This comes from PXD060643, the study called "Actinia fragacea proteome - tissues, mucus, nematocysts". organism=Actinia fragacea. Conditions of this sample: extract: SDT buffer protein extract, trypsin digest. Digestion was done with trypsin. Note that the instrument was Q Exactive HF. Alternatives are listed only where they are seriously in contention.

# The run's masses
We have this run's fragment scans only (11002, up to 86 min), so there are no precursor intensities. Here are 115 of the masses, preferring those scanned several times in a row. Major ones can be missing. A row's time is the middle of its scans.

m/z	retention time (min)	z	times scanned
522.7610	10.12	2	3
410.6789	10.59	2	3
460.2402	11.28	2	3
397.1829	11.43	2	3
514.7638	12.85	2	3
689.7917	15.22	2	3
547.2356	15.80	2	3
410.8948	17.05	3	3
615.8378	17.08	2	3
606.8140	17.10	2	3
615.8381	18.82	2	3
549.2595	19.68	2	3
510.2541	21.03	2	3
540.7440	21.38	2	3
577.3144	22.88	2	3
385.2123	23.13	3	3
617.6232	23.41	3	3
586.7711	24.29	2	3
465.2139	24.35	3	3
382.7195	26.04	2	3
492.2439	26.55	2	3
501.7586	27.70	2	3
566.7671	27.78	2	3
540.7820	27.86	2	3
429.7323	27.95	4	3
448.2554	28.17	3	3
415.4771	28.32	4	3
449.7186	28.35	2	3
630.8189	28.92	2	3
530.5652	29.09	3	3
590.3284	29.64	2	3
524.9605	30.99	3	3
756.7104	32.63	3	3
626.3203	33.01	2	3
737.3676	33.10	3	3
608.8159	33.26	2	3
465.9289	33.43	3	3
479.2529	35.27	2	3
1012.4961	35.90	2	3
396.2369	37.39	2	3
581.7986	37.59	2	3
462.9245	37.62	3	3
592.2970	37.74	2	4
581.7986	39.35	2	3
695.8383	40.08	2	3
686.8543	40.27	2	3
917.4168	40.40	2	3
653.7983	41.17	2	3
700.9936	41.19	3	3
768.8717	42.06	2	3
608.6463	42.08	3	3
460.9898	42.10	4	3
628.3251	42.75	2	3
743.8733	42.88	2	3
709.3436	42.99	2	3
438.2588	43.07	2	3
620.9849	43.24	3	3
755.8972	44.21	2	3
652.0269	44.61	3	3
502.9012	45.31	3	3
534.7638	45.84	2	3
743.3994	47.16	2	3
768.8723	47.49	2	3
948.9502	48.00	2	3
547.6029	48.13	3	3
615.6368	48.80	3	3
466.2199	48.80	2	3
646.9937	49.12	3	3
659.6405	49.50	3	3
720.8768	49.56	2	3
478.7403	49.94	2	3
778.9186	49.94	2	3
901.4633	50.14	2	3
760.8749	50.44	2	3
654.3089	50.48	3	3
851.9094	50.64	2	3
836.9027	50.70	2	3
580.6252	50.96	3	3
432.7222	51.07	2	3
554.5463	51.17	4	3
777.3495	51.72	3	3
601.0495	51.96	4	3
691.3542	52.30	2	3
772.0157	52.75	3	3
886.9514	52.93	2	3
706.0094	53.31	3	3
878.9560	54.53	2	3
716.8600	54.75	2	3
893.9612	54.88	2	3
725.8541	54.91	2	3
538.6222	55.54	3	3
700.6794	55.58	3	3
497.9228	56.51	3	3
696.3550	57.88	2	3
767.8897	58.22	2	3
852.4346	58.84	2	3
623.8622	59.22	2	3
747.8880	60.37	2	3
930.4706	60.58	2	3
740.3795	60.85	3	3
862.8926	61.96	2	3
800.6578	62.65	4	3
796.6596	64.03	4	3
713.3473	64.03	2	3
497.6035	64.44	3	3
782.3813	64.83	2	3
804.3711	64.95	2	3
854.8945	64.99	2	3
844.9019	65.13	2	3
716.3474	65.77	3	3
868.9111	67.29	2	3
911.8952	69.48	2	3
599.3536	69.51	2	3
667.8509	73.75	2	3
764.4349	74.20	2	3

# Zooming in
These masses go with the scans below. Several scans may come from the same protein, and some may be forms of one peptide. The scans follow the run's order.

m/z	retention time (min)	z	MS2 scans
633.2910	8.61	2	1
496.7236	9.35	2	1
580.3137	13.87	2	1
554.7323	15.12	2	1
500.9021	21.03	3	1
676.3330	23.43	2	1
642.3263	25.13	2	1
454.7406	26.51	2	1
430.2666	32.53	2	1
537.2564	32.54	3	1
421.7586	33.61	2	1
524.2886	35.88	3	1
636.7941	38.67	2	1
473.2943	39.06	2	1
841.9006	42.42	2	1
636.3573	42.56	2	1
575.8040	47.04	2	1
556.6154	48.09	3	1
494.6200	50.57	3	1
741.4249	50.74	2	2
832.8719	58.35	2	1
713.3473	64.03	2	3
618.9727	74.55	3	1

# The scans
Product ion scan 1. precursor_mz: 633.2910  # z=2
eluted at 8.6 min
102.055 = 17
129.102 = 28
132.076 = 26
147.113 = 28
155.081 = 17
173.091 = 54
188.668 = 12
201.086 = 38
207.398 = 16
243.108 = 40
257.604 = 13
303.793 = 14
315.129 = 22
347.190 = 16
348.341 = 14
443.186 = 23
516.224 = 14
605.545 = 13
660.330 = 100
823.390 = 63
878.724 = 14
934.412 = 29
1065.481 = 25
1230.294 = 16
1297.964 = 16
Assignments: 102.055: imm. E, 129.102: y1-H2O+, 147.113: y1+, 173.091: a2+, 201.086: b2+, 243.108: internal-NQ, 315.129: b3+, 347.190: y3+, 443.186: b4+, 660.330: y6+, 823.390: y7+, 934.412: y8-NH3+, 1065.481: y9+
Leading candidate: AENQYGQQEAK
Confidence: 99%
Could also be: none close

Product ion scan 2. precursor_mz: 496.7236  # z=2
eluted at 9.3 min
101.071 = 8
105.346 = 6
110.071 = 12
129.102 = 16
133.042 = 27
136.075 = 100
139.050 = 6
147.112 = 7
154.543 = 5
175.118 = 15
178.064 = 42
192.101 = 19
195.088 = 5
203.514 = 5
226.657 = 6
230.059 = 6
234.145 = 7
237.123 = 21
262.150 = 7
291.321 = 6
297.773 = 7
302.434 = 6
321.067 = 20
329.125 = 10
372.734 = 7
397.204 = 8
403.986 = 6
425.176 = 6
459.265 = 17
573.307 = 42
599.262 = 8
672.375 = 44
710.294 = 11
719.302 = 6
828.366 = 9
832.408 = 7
Assignments: 101.071: imm. Q, 133.042: a1+, 175.118: y1+, 321.067: b2+, 459.265: y4+, 573.307: y5+, 672.375: y6+, 832.408: y7+
Leading candidate: C(+57.02)C(+57.02)VNGQVR
Confidence: 99%
Could also be: none close

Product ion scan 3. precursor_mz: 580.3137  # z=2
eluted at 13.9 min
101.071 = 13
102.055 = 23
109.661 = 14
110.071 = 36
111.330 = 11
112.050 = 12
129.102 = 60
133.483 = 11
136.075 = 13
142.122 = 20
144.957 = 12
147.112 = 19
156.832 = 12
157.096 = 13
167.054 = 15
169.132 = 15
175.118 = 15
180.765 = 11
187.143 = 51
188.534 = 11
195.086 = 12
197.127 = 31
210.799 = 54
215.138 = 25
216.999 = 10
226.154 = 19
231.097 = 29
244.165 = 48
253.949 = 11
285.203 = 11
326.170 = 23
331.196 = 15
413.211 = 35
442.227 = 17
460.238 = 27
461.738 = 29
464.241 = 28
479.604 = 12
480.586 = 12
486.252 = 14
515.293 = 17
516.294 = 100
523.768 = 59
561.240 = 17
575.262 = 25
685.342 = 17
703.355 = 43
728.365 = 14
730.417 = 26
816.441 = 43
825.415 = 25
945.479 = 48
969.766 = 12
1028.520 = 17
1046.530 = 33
Assignments: 102.055: imm. E, 129.102: y1-H2O+, 147.112: y1+, 187.143: a2+, 197.127: b2-H2O+, 215.138: b2+, 226.154: y2-H2O+, 231.097: internal-TE, 244.165: y2+, 326.170: b3-H2O+, 331.196: y3+, 442.227: y4-H2O+, 460.238: y4+, 464.241: y8-H2O++, 486.252: internal-ELKD, 523.768: y9++, 575.262: y5+, 685.342: y6-H2O+, 703.355: y6+, 816.441: y7+, 945.479: y8+, 1028.520: y9-H2O+, 1046.530: y9+
Leading candidate: ITELKDESPK
Confidence: 99%
Could also be: none close

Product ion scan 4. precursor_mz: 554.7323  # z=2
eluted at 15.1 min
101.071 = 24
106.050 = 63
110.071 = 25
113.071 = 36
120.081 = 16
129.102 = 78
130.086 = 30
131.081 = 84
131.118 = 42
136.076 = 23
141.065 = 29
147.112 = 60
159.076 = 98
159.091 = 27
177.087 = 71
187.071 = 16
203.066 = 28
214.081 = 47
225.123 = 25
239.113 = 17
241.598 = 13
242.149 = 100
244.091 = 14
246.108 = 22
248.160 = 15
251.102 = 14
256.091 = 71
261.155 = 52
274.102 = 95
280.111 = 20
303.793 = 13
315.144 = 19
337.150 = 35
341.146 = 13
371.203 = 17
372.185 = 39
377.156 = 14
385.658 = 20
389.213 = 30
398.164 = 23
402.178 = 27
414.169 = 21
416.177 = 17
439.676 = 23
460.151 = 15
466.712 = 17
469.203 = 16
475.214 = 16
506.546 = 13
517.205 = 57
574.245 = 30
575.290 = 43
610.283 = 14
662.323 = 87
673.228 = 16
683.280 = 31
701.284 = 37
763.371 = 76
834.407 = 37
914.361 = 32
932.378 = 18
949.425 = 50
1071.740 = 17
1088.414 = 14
Assignments: 101.071: imm. Q, 106.050: y1+, 159.076: y2-H2O+, 177.087: y2+, 225.123: b2-NH3+, 242.149: b2+, 246.108: y3-H2O+, 402.178: b3+, 416.177: internal-PSSGS, 460.151: internal-C(+57.02)DPS, 517.205: b4+, 574.245: y7-H2O+, 683.280: b6-H2O+, 701.284: b6+, 914.361: b9-H2O+, 932.378: b9+
Leading candidate: LQC(+57.02)DPSSGSAS
Confidence: 99%
Could also be: none close

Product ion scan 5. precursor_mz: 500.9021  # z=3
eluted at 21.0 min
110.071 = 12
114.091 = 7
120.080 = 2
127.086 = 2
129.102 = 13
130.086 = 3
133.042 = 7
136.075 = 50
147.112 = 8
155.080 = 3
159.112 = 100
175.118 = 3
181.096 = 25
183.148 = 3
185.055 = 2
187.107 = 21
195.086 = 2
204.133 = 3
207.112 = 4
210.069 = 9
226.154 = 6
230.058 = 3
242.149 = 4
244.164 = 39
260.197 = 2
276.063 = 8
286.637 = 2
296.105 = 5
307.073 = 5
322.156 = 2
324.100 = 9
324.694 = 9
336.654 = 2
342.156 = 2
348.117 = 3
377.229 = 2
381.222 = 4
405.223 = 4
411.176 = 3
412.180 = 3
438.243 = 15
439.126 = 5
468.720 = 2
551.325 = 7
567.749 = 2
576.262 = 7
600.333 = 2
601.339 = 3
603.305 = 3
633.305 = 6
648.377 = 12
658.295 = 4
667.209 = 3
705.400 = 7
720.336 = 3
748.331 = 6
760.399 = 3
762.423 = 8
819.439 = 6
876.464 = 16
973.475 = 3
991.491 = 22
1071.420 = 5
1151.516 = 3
Assignments: 110.071: imm. H, 127.086: internal-GP-CO, 129.102: y1-H2O+, 130.086: y1-NH3+, 133.042: imm. C(cam), 136.075: imm. Y, 147.112: y1+, 155.080: internal-GP, 159.112: a2+, 187.107: b2+, 195.086: internal-GH, 226.154: y2-H2O+, 244.164: y2+, 276.063: internal-C(+57.02)D, 296.105: internal-YC(+57.02)-CO, 324.100: internal-YC(+57.02), 324.694: y6++, 381.222: y3+, 405.223: internal-PLGH, 438.243: y4+, 439.126: internal-YC(+57.02)D, 551.325: y5+, 567.749: y12-NH3++, 576.262: y12++, 648.377: y6+, 705.400: y7+, 762.423: y8+, 819.439: y9+, 876.464: y10+, 973.475: y11-H2O+, 991.491: y11+, 1151.516: y12+
Leading candidate: SVYC(+57.02)DGGGGPLGHPK
Confidence: 99%
Could also be: none close

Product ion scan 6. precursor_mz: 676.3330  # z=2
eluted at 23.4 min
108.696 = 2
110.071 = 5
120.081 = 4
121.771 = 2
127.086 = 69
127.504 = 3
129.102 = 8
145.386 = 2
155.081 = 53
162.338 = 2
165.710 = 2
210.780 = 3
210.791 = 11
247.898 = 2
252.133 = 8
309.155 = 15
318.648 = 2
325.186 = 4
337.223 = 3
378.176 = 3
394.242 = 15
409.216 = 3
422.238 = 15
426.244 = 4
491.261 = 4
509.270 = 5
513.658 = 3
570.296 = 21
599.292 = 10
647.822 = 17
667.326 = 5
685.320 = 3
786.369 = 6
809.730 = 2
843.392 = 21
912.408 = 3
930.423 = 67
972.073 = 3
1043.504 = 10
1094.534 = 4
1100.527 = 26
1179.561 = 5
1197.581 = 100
Assignments: 127.086: a2+, 155.081: b2+, 252.133: b3+, 309.155: b4+, 394.242: a5+, 409.216: y4-NH3+, 422.238: b5+, 426.244: y4+, 491.261: b6-H2O+, 509.270: b6+, 570.296: y6+, 599.292: y13++, 647.822: y14++, 667.326: precursor-H2O++, 685.320: y7+, 786.369: y8+, 843.392: y9+, 912.408: y10-H2O+, 930.423: y10+, 1043.504: y11+, 1100.527: y12+, 1179.561: y13-H2O+, 1197.581: y13+
Leading candidate: GPPGISGTDGSPGPR
Confidence: 99%
Could also be: none close

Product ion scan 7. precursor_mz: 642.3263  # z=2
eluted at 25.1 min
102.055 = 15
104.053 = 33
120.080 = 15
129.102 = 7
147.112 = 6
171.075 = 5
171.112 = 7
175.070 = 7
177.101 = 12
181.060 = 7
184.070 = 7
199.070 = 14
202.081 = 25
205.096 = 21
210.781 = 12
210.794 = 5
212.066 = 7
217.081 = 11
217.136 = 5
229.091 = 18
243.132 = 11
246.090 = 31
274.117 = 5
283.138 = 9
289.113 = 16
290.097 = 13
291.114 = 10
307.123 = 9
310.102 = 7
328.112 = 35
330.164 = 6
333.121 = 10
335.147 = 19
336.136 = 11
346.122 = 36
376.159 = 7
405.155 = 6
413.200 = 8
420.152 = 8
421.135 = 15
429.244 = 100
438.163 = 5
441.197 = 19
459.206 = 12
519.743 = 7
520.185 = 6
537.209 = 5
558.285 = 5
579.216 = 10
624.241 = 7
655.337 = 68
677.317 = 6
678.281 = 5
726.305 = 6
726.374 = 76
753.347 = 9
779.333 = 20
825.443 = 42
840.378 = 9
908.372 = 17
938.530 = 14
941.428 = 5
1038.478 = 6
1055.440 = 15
Assignments: 102.055: a1+, 129.102: y1-H2O+, 147.112: y1+, 171.112: internal-VA, 199.070: b2-H2O+, 217.081: b2+, 243.132: internal-EL, 283.138: internal-PGQ, 328.112: b3-H2O+, 330.164: internal-SEL, 346.122: b3+, 429.244: y4+, 441.197: b4-H2O+, 459.206: b4+, 655.337: y6+, 825.443: y8+, 938.530: y9+
Leading candidate: ESELVAPEPGQK
Confidence: 99%
Could also be: none close

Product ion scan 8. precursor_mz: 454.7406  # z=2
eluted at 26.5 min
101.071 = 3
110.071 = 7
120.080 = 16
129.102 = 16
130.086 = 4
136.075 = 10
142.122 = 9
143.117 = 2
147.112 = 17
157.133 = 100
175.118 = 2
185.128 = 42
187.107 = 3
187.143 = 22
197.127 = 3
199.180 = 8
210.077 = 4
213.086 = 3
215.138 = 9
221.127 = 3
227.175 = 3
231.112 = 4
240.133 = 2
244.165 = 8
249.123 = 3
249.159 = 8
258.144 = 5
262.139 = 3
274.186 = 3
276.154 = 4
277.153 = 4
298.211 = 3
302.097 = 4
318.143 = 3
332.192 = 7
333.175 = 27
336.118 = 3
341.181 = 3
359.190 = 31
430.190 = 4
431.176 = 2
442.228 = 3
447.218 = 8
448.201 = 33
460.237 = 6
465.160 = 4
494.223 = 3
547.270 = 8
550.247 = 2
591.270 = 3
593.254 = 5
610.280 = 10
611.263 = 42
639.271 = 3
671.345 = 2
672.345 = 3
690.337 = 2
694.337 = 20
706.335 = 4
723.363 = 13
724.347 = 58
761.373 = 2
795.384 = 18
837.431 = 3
Assignments: 120.080: imm. F, 129.102: y1-H2O+, 130.086: y1-NH3+, 147.112: y1+, 187.143: a2+, 197.127: b2-H2O+, 215.138: b2+, 262.139: y2+, 341.181: y3-H2O+, 359.190: y3+, 442.228: y4-H2O+, 460.237: y4+, 547.270: y5+, 694.337: y6+, 795.384: y7+
Leading candidate: ITFSTPDK
Confidence: 99%
Could also be: none close
Probably mixed in: ALLYDGQK [z=2] - 185.128: b2+, 298.211: b3+, 332.192: y3+, 447.218: y4+, 610.280: y5+, 723.363: y6+

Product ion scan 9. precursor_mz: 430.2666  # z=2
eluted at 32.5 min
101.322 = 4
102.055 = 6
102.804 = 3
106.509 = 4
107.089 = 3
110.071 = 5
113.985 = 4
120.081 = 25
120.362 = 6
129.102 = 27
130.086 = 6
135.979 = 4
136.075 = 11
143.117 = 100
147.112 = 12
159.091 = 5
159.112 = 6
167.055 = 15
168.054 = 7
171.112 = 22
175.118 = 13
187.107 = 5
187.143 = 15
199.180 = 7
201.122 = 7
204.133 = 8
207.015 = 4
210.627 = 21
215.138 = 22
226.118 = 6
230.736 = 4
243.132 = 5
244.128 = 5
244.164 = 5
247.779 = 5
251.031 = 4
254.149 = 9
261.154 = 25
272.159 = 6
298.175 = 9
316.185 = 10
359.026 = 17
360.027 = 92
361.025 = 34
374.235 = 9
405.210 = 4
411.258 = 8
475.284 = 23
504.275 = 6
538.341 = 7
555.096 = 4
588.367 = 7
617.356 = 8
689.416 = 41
Assignments: 129.102: y1-H2O+, 130.086: y1-NH3+, 143.117: a2+, 147.112: y1+, 171.112: b2+, 244.128: y2-NH3+, 244.164: a3+, 254.149: b3-H2O+, 261.154: y2+, 272.159: b3+, 298.175: internal-TLT-H2O, 316.185: internal-TLT, 374.235: y3+, 475.284: y4+, 588.367: y5+, 689.416: y6+
Leading candidate: GITLTINK
Confidence: 99%
Could also be: none close

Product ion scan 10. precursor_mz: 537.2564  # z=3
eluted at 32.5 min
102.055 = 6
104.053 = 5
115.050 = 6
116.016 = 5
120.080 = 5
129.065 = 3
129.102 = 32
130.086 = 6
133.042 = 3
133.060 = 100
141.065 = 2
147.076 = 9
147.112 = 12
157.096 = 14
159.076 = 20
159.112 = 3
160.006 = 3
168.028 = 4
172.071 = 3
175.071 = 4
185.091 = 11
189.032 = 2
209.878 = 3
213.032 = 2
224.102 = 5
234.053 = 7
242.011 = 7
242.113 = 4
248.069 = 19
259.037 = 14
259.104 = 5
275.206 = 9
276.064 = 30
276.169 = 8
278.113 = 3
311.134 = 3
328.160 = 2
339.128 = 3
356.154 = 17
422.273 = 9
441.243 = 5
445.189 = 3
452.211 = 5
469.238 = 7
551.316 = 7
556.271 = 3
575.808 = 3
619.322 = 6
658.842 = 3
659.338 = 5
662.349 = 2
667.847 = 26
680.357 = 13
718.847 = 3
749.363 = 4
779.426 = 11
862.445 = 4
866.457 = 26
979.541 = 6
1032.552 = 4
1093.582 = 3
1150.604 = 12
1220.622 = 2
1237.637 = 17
Assignments: 102.055: imm. E, 120.080: imm. F, 129.102: y1-H2O+, 130.086: y1-NH3+, 133.042: imm. C(cam), 147.112: y1+, 224.102: internal-PSG-H2O, 242.113: internal-PSG, 248.069: a2+, 259.104: internal-SGN, 275.206: y2+, 276.064: b2+, 356.154: internal-PSGN, 422.273: y3+, 445.189: internal-SVEE, 469.238: internal-PSGNL, 551.316: y4+, 556.271: internal-PSGNLS, 575.808: y10++, 619.322: y11++, 658.842: y12-H2O++, 659.338: y12-NH3++, 662.349: y5-H2O+, 667.847: y12++, 680.357: y5+, 779.426: y6+, 866.457: y7+, 979.541: y8+, 1093.582: y9+, 1150.604: y10+, 1237.637: y11+
Leading candidate: DC(+57.02)PSGNLSVEEFKK
Confidence: 99%
Could also be: none close

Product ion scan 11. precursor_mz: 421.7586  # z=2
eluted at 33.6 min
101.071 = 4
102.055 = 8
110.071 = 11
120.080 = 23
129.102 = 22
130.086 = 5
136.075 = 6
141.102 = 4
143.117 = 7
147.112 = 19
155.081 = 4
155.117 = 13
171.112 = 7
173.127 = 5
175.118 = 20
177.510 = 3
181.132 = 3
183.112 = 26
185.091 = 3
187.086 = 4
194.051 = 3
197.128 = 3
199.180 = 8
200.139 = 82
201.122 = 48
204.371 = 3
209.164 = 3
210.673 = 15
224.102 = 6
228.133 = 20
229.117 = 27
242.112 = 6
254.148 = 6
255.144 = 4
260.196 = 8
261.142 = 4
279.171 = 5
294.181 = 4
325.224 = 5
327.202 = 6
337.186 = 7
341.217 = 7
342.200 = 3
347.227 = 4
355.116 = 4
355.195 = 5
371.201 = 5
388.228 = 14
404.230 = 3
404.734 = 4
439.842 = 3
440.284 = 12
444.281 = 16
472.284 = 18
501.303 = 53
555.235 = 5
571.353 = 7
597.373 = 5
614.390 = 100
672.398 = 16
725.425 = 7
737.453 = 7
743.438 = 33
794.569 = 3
Assignments: 129.102: y1-H2O+, 130.086: y1-NH3+, 147.112: y1+, 200.139: a2+, 224.102: internal-GPS-H2O, 228.133: b2+, 242.112: internal-GPS, 260.196: y2+, 341.217: b3+, 347.227: y3+, 355.195: internal-LGPS, 444.281: y4+, 501.303: y5+, 614.390: y6+
Leading candidate: NLLGPSLK at M+1
Confidence: 80%
Could also be: N(+0.98)LLGPSLK (5%)
The 1 Da shift has two readings: isotope or deamidation.
Probably mixed in: VATVSLPR [z=2] - 171.112: b2+, 175.118: y1+, 472.284: y4+, 571.353: y5+, 672.398: y6+, 743.438: y7+

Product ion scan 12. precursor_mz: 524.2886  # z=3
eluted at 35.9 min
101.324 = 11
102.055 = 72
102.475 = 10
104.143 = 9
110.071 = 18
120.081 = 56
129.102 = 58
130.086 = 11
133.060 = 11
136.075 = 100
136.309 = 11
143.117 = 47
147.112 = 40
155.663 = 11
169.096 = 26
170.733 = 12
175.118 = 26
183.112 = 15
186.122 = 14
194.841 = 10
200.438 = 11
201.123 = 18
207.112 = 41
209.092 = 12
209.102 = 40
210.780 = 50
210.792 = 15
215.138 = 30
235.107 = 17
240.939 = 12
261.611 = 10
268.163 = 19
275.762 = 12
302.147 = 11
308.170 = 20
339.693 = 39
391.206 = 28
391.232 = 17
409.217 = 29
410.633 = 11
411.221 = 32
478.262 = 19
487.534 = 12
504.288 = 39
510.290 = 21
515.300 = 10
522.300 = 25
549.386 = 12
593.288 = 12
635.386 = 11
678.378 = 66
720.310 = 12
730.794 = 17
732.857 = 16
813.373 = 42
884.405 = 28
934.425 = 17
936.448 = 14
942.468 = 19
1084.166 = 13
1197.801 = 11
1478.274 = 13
Assignments: 102.055: imm. E, 110.071: imm. H, 129.102: y1-H2O+, 130.086: y1-NH3+, 136.075: imm. Y, 147.112: y1+, 209.102: b2+, 268.163: internal-PAV, 308.170: b3+, 339.693: y6++, 391.206: b4-H2O+, 409.217: b4+, 411.221: y3+, 504.288: b5-H2O+, 510.290: y4+, 522.300: b5+, 635.386: b6+, 678.378: y6+
Leading candidate: AHVTIIEEPAVYTK
Confidence: 99%
Could also be: none close

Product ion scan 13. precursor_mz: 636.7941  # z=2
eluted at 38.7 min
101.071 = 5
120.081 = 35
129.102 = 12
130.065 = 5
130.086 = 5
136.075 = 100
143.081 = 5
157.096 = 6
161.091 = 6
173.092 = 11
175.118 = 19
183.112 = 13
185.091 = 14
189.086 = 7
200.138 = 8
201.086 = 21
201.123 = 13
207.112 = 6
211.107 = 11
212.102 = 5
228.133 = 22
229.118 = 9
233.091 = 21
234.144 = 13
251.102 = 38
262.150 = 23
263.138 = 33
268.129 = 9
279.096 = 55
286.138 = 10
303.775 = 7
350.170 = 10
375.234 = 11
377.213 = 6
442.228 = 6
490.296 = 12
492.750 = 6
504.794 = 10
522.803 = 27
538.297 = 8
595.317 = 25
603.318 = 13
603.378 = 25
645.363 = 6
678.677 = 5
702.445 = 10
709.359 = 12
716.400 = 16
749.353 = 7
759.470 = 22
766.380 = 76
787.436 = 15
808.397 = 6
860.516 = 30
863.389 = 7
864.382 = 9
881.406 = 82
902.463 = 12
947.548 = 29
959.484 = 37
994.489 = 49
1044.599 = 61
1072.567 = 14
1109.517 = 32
Assignments: 136.075: imm. Y, 175.118: y1+, 183.112: internal-IS-H2O, 201.123: internal-IS, 229.118: internal-DL, 251.102: a2+, 262.150: y2+, 279.096: b2+, 286.138: internal-LDG, 375.234: y3+, 538.297: y4+, 595.317: y5+, 709.359: y6+, 749.353: y7-NH3+, 766.380: y7+, 863.389: y8-H2O+, 864.382: y8-NH3+, 881.406: y8+, 994.489: y9+, 1109.517: y10+
Leading candidate: YDLDGNGYISR
Confidence: 99%
Could also be: none close

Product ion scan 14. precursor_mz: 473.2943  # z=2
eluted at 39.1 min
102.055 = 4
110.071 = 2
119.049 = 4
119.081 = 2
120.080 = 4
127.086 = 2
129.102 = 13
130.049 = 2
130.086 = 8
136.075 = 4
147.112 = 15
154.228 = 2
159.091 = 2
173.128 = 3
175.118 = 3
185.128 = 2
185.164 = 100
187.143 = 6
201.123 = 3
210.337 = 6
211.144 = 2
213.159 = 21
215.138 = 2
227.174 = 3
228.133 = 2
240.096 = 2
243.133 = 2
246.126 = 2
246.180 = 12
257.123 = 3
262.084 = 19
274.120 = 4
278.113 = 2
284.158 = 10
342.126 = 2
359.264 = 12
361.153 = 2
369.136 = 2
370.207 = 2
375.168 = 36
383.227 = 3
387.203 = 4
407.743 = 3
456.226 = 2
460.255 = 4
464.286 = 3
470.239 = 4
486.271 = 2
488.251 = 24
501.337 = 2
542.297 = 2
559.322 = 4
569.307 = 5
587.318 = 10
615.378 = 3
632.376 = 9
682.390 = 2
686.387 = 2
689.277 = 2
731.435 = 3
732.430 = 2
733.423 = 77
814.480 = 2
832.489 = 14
Assignments: 129.102: y1-H2O+, 130.086: y1-NH3+, 147.112: y1+, 173.128: internal-VT-CO, 185.164: a2+, 201.123: internal-VT, 213.159: b2+, 227.174: internal-IL, 246.126: internal-C(+57.02)I-CO, 246.180: y2+, 262.084: internal-TC(+57.02), 274.120: internal-C(+57.02)I, 359.264: y3+, 361.153: internal-VTC(+57.02), 375.168: internal-TC(+57.02)I, 387.203: internal-C(+57.02)IL, 407.743: y7-H2O++, 456.226: b4-H2O+, 464.286: precursor-H2O++, 486.271: internal-C(+57.02)ILV, 488.251: internal-TC(+57.02)IL, 559.322: a5+, 569.307: b5-H2O+, 587.318: b5+, 632.376: y5+, 682.390: b6-H2O+, 733.423: y6+, 814.480: y7-H2O+, 832.489: y7+
Leading candidate: LVTC(+57.02)ILVK
Confidence: 90%
Could also be: none close

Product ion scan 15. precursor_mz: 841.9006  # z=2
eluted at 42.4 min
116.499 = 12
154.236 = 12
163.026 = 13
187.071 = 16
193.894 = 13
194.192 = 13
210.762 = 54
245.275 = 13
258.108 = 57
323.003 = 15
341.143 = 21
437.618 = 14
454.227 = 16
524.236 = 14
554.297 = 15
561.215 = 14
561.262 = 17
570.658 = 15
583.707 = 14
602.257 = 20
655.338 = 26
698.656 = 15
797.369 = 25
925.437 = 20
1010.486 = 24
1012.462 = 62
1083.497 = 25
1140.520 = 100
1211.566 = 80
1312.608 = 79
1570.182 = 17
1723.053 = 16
Assignments: 187.071: b2+, 258.108: b3+, 454.227: b5-H2O+, 797.369: y7+, 925.437: y8+, 1012.462: y9+, 1083.497: y10+, 1140.520: y11+, 1211.566: y12+, 1312.608: y13+
Leading candidate: ADALTAGASQFETSASR
Confidence: 99%
Could also be: none close

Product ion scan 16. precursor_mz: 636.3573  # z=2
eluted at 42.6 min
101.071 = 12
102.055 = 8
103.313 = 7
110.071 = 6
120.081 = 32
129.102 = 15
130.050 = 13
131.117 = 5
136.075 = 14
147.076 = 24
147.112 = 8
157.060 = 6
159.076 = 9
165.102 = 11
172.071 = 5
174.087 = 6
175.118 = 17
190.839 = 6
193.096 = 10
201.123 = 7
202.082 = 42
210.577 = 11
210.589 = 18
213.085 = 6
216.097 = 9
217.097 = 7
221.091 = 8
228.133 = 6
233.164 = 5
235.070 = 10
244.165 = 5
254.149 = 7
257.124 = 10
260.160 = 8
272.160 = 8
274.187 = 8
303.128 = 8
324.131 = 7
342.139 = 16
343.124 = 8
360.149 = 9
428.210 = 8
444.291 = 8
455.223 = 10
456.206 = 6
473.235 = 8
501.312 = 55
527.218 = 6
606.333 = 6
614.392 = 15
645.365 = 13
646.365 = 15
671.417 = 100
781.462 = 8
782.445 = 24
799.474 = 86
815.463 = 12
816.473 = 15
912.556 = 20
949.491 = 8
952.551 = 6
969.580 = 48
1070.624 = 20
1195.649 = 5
Assignments: 101.071: imm. Q, 159.076: internal-TG, 174.087: a2+, 175.118: y1+, 202.082: b2+, 216.097: internal-NT, 228.133: internal-GIG, 254.149: internal-TGL-H2O, 272.160: internal-TGL, 274.187: y2+, 303.128: b3+, 342.139: b4-H2O+, 343.124: b4-NH3+, 360.149: b4+, 444.291: y4+, 455.223: b5-H2O+, 456.206: b5-NH3+, 473.235: b5+, 501.312: y5+, 614.392: y6+, 671.417: y7+, 782.445: y8-NH3+, 799.474: y8+, 912.556: y9+, 952.551: y10-NH3+, 969.580: y10+, 1070.624: y11+
Leading candidate: SNTGLQGIGGIVR
Confidence: 99%
Could also be: none close

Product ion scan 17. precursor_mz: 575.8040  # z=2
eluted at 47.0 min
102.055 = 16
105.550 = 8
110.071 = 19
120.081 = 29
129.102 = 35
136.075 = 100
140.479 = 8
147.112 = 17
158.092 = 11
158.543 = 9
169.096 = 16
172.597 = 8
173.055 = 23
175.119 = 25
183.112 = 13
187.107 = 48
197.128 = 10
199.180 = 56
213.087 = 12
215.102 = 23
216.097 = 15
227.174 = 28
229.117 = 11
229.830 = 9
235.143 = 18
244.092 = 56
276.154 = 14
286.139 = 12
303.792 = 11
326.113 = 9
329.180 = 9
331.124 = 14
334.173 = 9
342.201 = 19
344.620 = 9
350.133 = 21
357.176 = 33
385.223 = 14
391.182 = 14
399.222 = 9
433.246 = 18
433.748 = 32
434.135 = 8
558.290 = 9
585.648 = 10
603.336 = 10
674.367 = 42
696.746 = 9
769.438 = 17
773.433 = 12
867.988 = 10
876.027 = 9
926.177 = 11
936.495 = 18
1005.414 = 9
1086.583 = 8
Assignments: 102.055: imm. E, 129.102: y1-H2O+, 136.075: imm. Y, 147.112: y1+, 187.107: a2+, 215.102: b2+, 276.154: y2+, 329.180: y6-NH3++, 334.173: internal-YVA, 391.182: y3+, 399.222: internal-ALVD, 433.246: internal-VYVA, 603.336: y5+, 674.367: y6+, 773.433: y7+, 936.495: y8+
Leading candidate: DVYVALVDEK
Confidence: 99%
Could also be: none close

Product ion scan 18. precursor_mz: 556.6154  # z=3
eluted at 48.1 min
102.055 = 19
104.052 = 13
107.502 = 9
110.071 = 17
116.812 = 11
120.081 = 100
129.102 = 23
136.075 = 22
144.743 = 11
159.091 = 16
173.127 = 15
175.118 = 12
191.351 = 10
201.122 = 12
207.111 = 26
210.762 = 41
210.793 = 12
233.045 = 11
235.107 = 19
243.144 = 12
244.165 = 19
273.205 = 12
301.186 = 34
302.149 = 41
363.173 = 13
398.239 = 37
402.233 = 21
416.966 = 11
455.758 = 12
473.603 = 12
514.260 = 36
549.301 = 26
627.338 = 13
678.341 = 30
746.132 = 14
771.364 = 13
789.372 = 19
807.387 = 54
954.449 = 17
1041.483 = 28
Assignments: 102.055: imm. E, 120.081: imm. F, 129.102: y1-H2O+, 173.127: internal-IS-CO, 201.122: internal-IS, 207.111: internal-SF-CO, 235.107: internal-SF, 243.144: b2+, 244.165: y2+, 301.186: y3+, 402.233: y4+, 514.260: b5+, 549.301: y5+, 627.338: b6+, 678.341: y6+, 789.372: y7-H2O+, 807.387: y7+, 954.449: y8+, 1041.483: y9+
Leading candidate: NKDGVISFEEFTGPK
Confidence: 99%
Could also be: none close

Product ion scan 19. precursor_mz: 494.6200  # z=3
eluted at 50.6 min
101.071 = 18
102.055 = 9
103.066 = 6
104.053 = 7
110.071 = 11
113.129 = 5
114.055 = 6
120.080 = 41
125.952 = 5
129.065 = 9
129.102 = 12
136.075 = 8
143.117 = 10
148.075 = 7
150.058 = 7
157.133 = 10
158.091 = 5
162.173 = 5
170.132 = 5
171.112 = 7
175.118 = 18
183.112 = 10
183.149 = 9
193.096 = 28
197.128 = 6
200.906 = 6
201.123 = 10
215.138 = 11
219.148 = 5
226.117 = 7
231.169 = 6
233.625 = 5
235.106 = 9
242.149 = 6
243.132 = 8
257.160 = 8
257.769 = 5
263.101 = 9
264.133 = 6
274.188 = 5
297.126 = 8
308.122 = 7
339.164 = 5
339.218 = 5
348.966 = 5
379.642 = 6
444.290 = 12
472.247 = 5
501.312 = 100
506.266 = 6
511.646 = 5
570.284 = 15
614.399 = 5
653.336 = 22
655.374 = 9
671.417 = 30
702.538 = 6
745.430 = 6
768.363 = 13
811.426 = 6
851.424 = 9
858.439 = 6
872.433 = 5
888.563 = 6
Compared with scan 16, this peptide measures about 210.14 Da heavier. Shared peaks include that scan's y1+, y2+, y4+, y5+, y6+ and y7+. Moved by the same mass: that scan's b4+ to 570.284 (b6+ here).
Assignments: 101.071: imm. Q, 158.091: y1-NH3+, 175.118: y1+, 183.149: a2+, 257.160: y2-NH3+, 274.188: y2+, 444.290: y4+, 501.312: y5+, 570.284: b6+, 614.399: y6+, 671.417: y7+, 811.426: b8+, 851.424: b9-NH3+
Leading candidate: LPSNTGLQGIGGIVR
Confidence: 98%
Could also be: none close

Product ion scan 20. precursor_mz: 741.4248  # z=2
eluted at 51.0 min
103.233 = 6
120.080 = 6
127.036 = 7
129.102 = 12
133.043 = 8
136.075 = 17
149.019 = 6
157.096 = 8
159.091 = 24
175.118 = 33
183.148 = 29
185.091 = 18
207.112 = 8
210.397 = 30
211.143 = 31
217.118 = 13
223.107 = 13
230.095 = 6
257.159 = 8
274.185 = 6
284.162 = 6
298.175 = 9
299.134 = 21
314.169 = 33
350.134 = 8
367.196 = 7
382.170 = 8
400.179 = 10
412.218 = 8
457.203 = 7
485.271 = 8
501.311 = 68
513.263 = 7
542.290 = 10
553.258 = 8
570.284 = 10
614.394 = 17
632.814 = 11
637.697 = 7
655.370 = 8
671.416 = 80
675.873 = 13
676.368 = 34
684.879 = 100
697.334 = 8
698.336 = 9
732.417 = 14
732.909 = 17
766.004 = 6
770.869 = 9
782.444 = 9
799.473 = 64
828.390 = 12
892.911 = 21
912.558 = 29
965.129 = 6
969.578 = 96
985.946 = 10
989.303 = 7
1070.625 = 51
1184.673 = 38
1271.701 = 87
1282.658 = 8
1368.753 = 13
Same neutral mass as scan 19, in a different charge state and at about the same time. Recurring here: that scan's b6+, y1+, y2+, y5+, y6+ and y7+.
Assignments: 157.096: internal-PS-CO, 175.118: y1+, 183.148: a2+, 185.091: internal-PS, 211.143: b2+, 257.159: y2-NH3+, 274.185: y2+, 298.175: b3+, 299.134: internal-PSN, 400.179: internal-PSNT, 412.218: b4+, 457.203: internal-PSNTG, 485.271: a5+, 501.311: y5+, 513.263: b5+, 542.290: a6+, 553.258: b6-NH3+, 570.284: b6+, 614.394: y6+, 671.416: y7+, 675.873: y14-H2O++, 676.368: y14-NH3++, 684.879: y14++, 732.417: precursor-H2O++, 732.909: precursor-NH3++, 782.444: y8-NH3+, 799.473: y8+, 912.558: y9+, 969.578: y10+, 1070.625: y11+, 1184.673: y12+, 1271.701: y13+, 1368.753: y14+
Leading candidate: LPSNTGLQGIGGIVR
Confidence: 99%
Could also be: none close

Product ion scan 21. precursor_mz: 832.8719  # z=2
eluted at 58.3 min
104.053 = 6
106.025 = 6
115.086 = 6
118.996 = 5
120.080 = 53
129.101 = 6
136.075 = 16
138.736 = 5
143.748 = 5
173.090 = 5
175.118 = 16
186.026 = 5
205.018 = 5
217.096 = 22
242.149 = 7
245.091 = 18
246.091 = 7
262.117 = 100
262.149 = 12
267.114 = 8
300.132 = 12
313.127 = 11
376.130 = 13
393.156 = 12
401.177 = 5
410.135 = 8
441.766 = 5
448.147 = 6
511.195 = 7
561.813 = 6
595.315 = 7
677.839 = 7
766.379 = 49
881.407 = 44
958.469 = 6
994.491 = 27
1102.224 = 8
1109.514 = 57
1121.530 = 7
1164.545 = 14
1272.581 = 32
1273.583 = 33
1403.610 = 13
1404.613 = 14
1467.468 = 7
Relative to scan 13, the neutral mass is about 392.16 Da heavier. Recurring here: that scan's y1+, y2+, y5+, y7+, y8+, y9+ and y10+.
Assignments: 104.053: imm. M, 120.080: imm. F, 136.075: imm. Y, 175.118: y1+, 245.091: b2-NH3+, 246.091: internal-NM, 262.117: b2+, 262.149: y2+, 376.130: b3-NH3+, 393.156: b3+, 410.135: internal-MYD, 595.315: y5+, 766.379: y7+, 881.407: y8+, 994.491: y9+, 1109.514: y10+, 1272.581: y11+, 1273.583: y11+ 13C
Leading candidate: FNMYDLDGNGYISR
Confidence: 99%
Could also be: none close

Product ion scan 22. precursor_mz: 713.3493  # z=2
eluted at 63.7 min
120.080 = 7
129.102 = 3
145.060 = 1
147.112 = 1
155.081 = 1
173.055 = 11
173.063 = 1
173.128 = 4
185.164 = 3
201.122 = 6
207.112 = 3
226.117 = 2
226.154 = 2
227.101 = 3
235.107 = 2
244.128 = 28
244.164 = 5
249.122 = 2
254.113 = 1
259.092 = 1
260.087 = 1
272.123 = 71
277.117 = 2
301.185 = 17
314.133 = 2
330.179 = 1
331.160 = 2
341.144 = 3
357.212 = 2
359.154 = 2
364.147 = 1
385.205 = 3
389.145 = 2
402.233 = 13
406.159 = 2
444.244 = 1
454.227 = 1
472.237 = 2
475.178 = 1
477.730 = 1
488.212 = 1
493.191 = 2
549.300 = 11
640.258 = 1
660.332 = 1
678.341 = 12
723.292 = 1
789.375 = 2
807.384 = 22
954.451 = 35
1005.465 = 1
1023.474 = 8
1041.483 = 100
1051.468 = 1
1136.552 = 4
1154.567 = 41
Relative to scan 18, this peptide measures about 242.14 Da lighter. Recurring here: scan 18's y2+, y3+, y4+, y5+, y6+, y7+, y8+ and y9+. Moved by the same mass: that scan's b5+ to 272.123 (b3+ here), b6+ to 385.205 (b4+ here).
Assignments: 120.080: imm. F, 129.102: y1-H2O+, 145.060: a2+, 147.112: y1+, 155.081: internal-GP, 173.055: b2+, 173.128: internal-IS-CO, 201.122: internal-IS, 207.112: internal-SF-CO, 226.154: y2-H2O+, 235.107: internal-SF, 244.128: a3+, 244.164: y2+, 249.122: internal-FT, 254.113: b3-H2O+, 259.092: internal-EE, 272.123: b3+, 277.117: internal-FE, 301.185: y3+, 331.160: y6-NH3++, 357.212: a4+, 364.147: internal-SFE, 385.205: b4+, 402.233: y4+, 406.159: internal-FEE, 444.244: a5+, 454.227: b5-H2O+, 472.237: b5+, 477.730: y8++, 493.191: internal-SFEE, 549.300: y5+, 660.332: y6-H2O+, 678.341: y6+, 789.375: y7-H2O+, 807.384: y7+, 954.451: y8+, 1023.474: y9-H2O+, 1041.483: y9+, 1136.552: y10-H2O+, 1154.567: y10+
Leading candidate: DGVISFEEFTGPK
Confidence: 99%
Could also be: none close

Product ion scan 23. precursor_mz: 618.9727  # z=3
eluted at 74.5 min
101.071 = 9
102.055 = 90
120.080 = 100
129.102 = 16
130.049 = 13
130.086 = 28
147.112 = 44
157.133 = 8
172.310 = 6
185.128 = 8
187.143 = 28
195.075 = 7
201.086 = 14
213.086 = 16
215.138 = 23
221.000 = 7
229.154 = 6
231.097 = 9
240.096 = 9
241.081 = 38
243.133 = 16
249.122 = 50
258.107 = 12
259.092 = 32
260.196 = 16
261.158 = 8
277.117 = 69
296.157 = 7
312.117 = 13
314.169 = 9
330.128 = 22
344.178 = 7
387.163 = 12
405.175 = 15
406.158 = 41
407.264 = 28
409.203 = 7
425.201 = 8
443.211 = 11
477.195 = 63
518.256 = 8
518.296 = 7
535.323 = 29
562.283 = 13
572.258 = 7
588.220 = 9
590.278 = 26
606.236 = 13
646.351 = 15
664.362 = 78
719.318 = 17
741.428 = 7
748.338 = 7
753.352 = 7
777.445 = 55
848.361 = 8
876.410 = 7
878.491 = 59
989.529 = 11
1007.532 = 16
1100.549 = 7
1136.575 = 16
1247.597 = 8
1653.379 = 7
Assignments: 101.071: imm. Q, 102.055: imm. E, 120.080: imm. F, 129.102: y1-H2O+, 130.086: y1-NH3+, 147.112: y1+, 157.133: internal-AI-CO, 185.128: internal-AI, 187.143: internal-TL-CO, 201.086: internal-EA, 213.086: internal-ET-H2O, 215.138: internal-TL, 231.097: internal-ET, 240.096: internal-EQ-H2O, 241.081: internal-EE-H2O, 243.133: internal-IE, 249.122: a2+, 258.107: internal-EQ, 259.092: internal-EE, 260.196: y2+, 261.158: internal-FL, 277.117: b2+, 296.157: internal-EAI-H2O, 312.117: internal-EEA-H2O, 314.169: internal-EAI, 330.128: internal-EEA, 344.178: internal-ETL, 387.163: internal-EQF-H2O, 405.175: internal-EQF, 406.158: b3+, 407.264: y3+, 443.211: internal-EEAI, 477.195: b4+, 518.256: internal-LEQF, 518.296: y4-NH3+, 535.323: y4+, 562.283: a5+, 590.278: b5+, 646.351: y5-H2O+, 664.362: y5+, 719.318: b6+, 777.445: y6+, 848.361: b7+, 878.491: y7+, 989.529: y8-H2O+, 1007.532: y8+, 1136.575: y9+, 1247.597: y10-H2O+
Leading candidate: FEEAIEEETLEQFLK
Confidence: 99%
Could also be: none close

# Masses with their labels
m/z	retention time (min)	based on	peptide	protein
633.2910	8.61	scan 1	AENQYGQQEAK	Hemicentin-1-like (A0A6P8J4T8)
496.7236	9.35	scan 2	C(+57.02)C(+57.02)VNGQVR	Fumarylacetoacetate hydrolase domain-containing protein 2-like (A0A6P8IKK9)
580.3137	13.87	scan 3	ITELKDESPK	Uncharacterized protein LOC116293536 (A0A6P8HW66)
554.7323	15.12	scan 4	LQC(+57.02)DPSSGSAS	Neurocalcin homolog isoform X1 (A0A6P8IWQ5)
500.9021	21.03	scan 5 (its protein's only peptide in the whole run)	SVYC(+57.02)DGGGGPLGHPK	NADH dehydrogenase [ubiquinone] iron-sulfur protein 6, mitochondrial (A0A6P8I700) (rests on one peptide)
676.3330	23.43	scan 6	GPPGISGTDGSPGPR	Collagen alpha chain-like (A0A6P8IHH8)
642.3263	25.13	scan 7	ESELVAPEPGQK	Uncharacterized protein LOC116293536 (A0A6P8HW66)
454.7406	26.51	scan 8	ITFSTPDK	Hemicentin-1-like (A0A6P8J4T8)
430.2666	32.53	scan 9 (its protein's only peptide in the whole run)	GITLTINK	Uncharacterized protein LOC116287856 (A0A6P8H1Z2) (rests on one peptide)
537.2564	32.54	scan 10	DC(+57.02)PSGNLSVEEFKK	Neurocalcin homolog isoform X1 (A0A6P8IWQ5)
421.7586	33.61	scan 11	NLLGPSLK at M+1 (uncertain)	Hemicentin-1-like (A0A6P8J4T8)
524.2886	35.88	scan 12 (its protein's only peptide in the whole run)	AHVTIIEEPAVYTK	Uncharacterized protein LOC116293891 (A0A6P8HQ75) (rests on one peptide)
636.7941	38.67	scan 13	YDLDGNGYISR	Neurocalcin homolog isoform X1 (A0A6P8IWQ5)
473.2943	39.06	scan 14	LVTC(+57.02)ILVK	Hemicentin-1-like (A0A6P8J4T8)
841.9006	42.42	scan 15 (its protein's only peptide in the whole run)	ADALTAGASQFETSASR	Vesicle-associated membrane protein 3-like (A0A6P8ITE9) (rests on one peptide)
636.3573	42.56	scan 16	SNTGLQGIGGIVR	Neurotrypsin-like (A0A6P8H497)
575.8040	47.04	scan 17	DVYVALVDEK	Uncharacterized protein LOC116293536 (A0A6P8HW66)
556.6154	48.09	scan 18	NKDGVISFEEFTGPK	peptidylprolyl isomerase (A0A6P8HPY9)
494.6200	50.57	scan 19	LPSNTGLQGIGGIVR	Neurotrypsin-like (A0A6P8H497)
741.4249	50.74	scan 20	LPSNTGLQGIGGIVR	Neurotrypsin-like (A0A6P8H497)
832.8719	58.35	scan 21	FNMYDLDGNGYISR	Neurocalcin homolog isoform X1 (A0A6P8IWQ5)
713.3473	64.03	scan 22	DGVISFEEFTGPK	peptidylprolyl isomerase (A0A6P8HPY9)
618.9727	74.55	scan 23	FEEAIEEETLEQFLK	SH3 domain-binding glutamic acid-rich-like protein (A0A6P8INB4)

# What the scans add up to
- Scans 1, 8, 11 and 14: 4 peptides of Hemicentin-1-like (LOC116308725, A0A6P8J4T8, Actinia tenebrosa). These scans cover residues 309-316, 490-500, 1044-1051 and 1452-1459 of its 1601 residues.
- Scans 3, 7 and 17: 3 peptides of Uncharacterized protein LOC116293536 (LOC116293536, A0A6P8HW66, Actinia tenebrosa). These scans cover residues 263-272, 401-410 and 412-423 of its 1703 residues.
- Scans 4, 10, 13 and 21: 4 peptides of Neurocalcin homolog isoform X1 (LOC116305731, A0A6P8IWQ5, Actinia tenebrosa). These scans cover residues 37-50, 105-118 and 183-193 of its 193 residues.
- Scans 16, 19 and 20: 2 peptides of Neurotrypsin-like (LOC116287824, A0A6P8H497, Actinia tenebrosa). These scans cover residues 146-160 of its 295 residues.
- Scans 18 and 22: 2 peptides of peptidylprolyl isomerase (LOC116294251, A0A6P8HPY9, Actinia tenebrosa). These scans cover residues 190-204 of its 208 residues.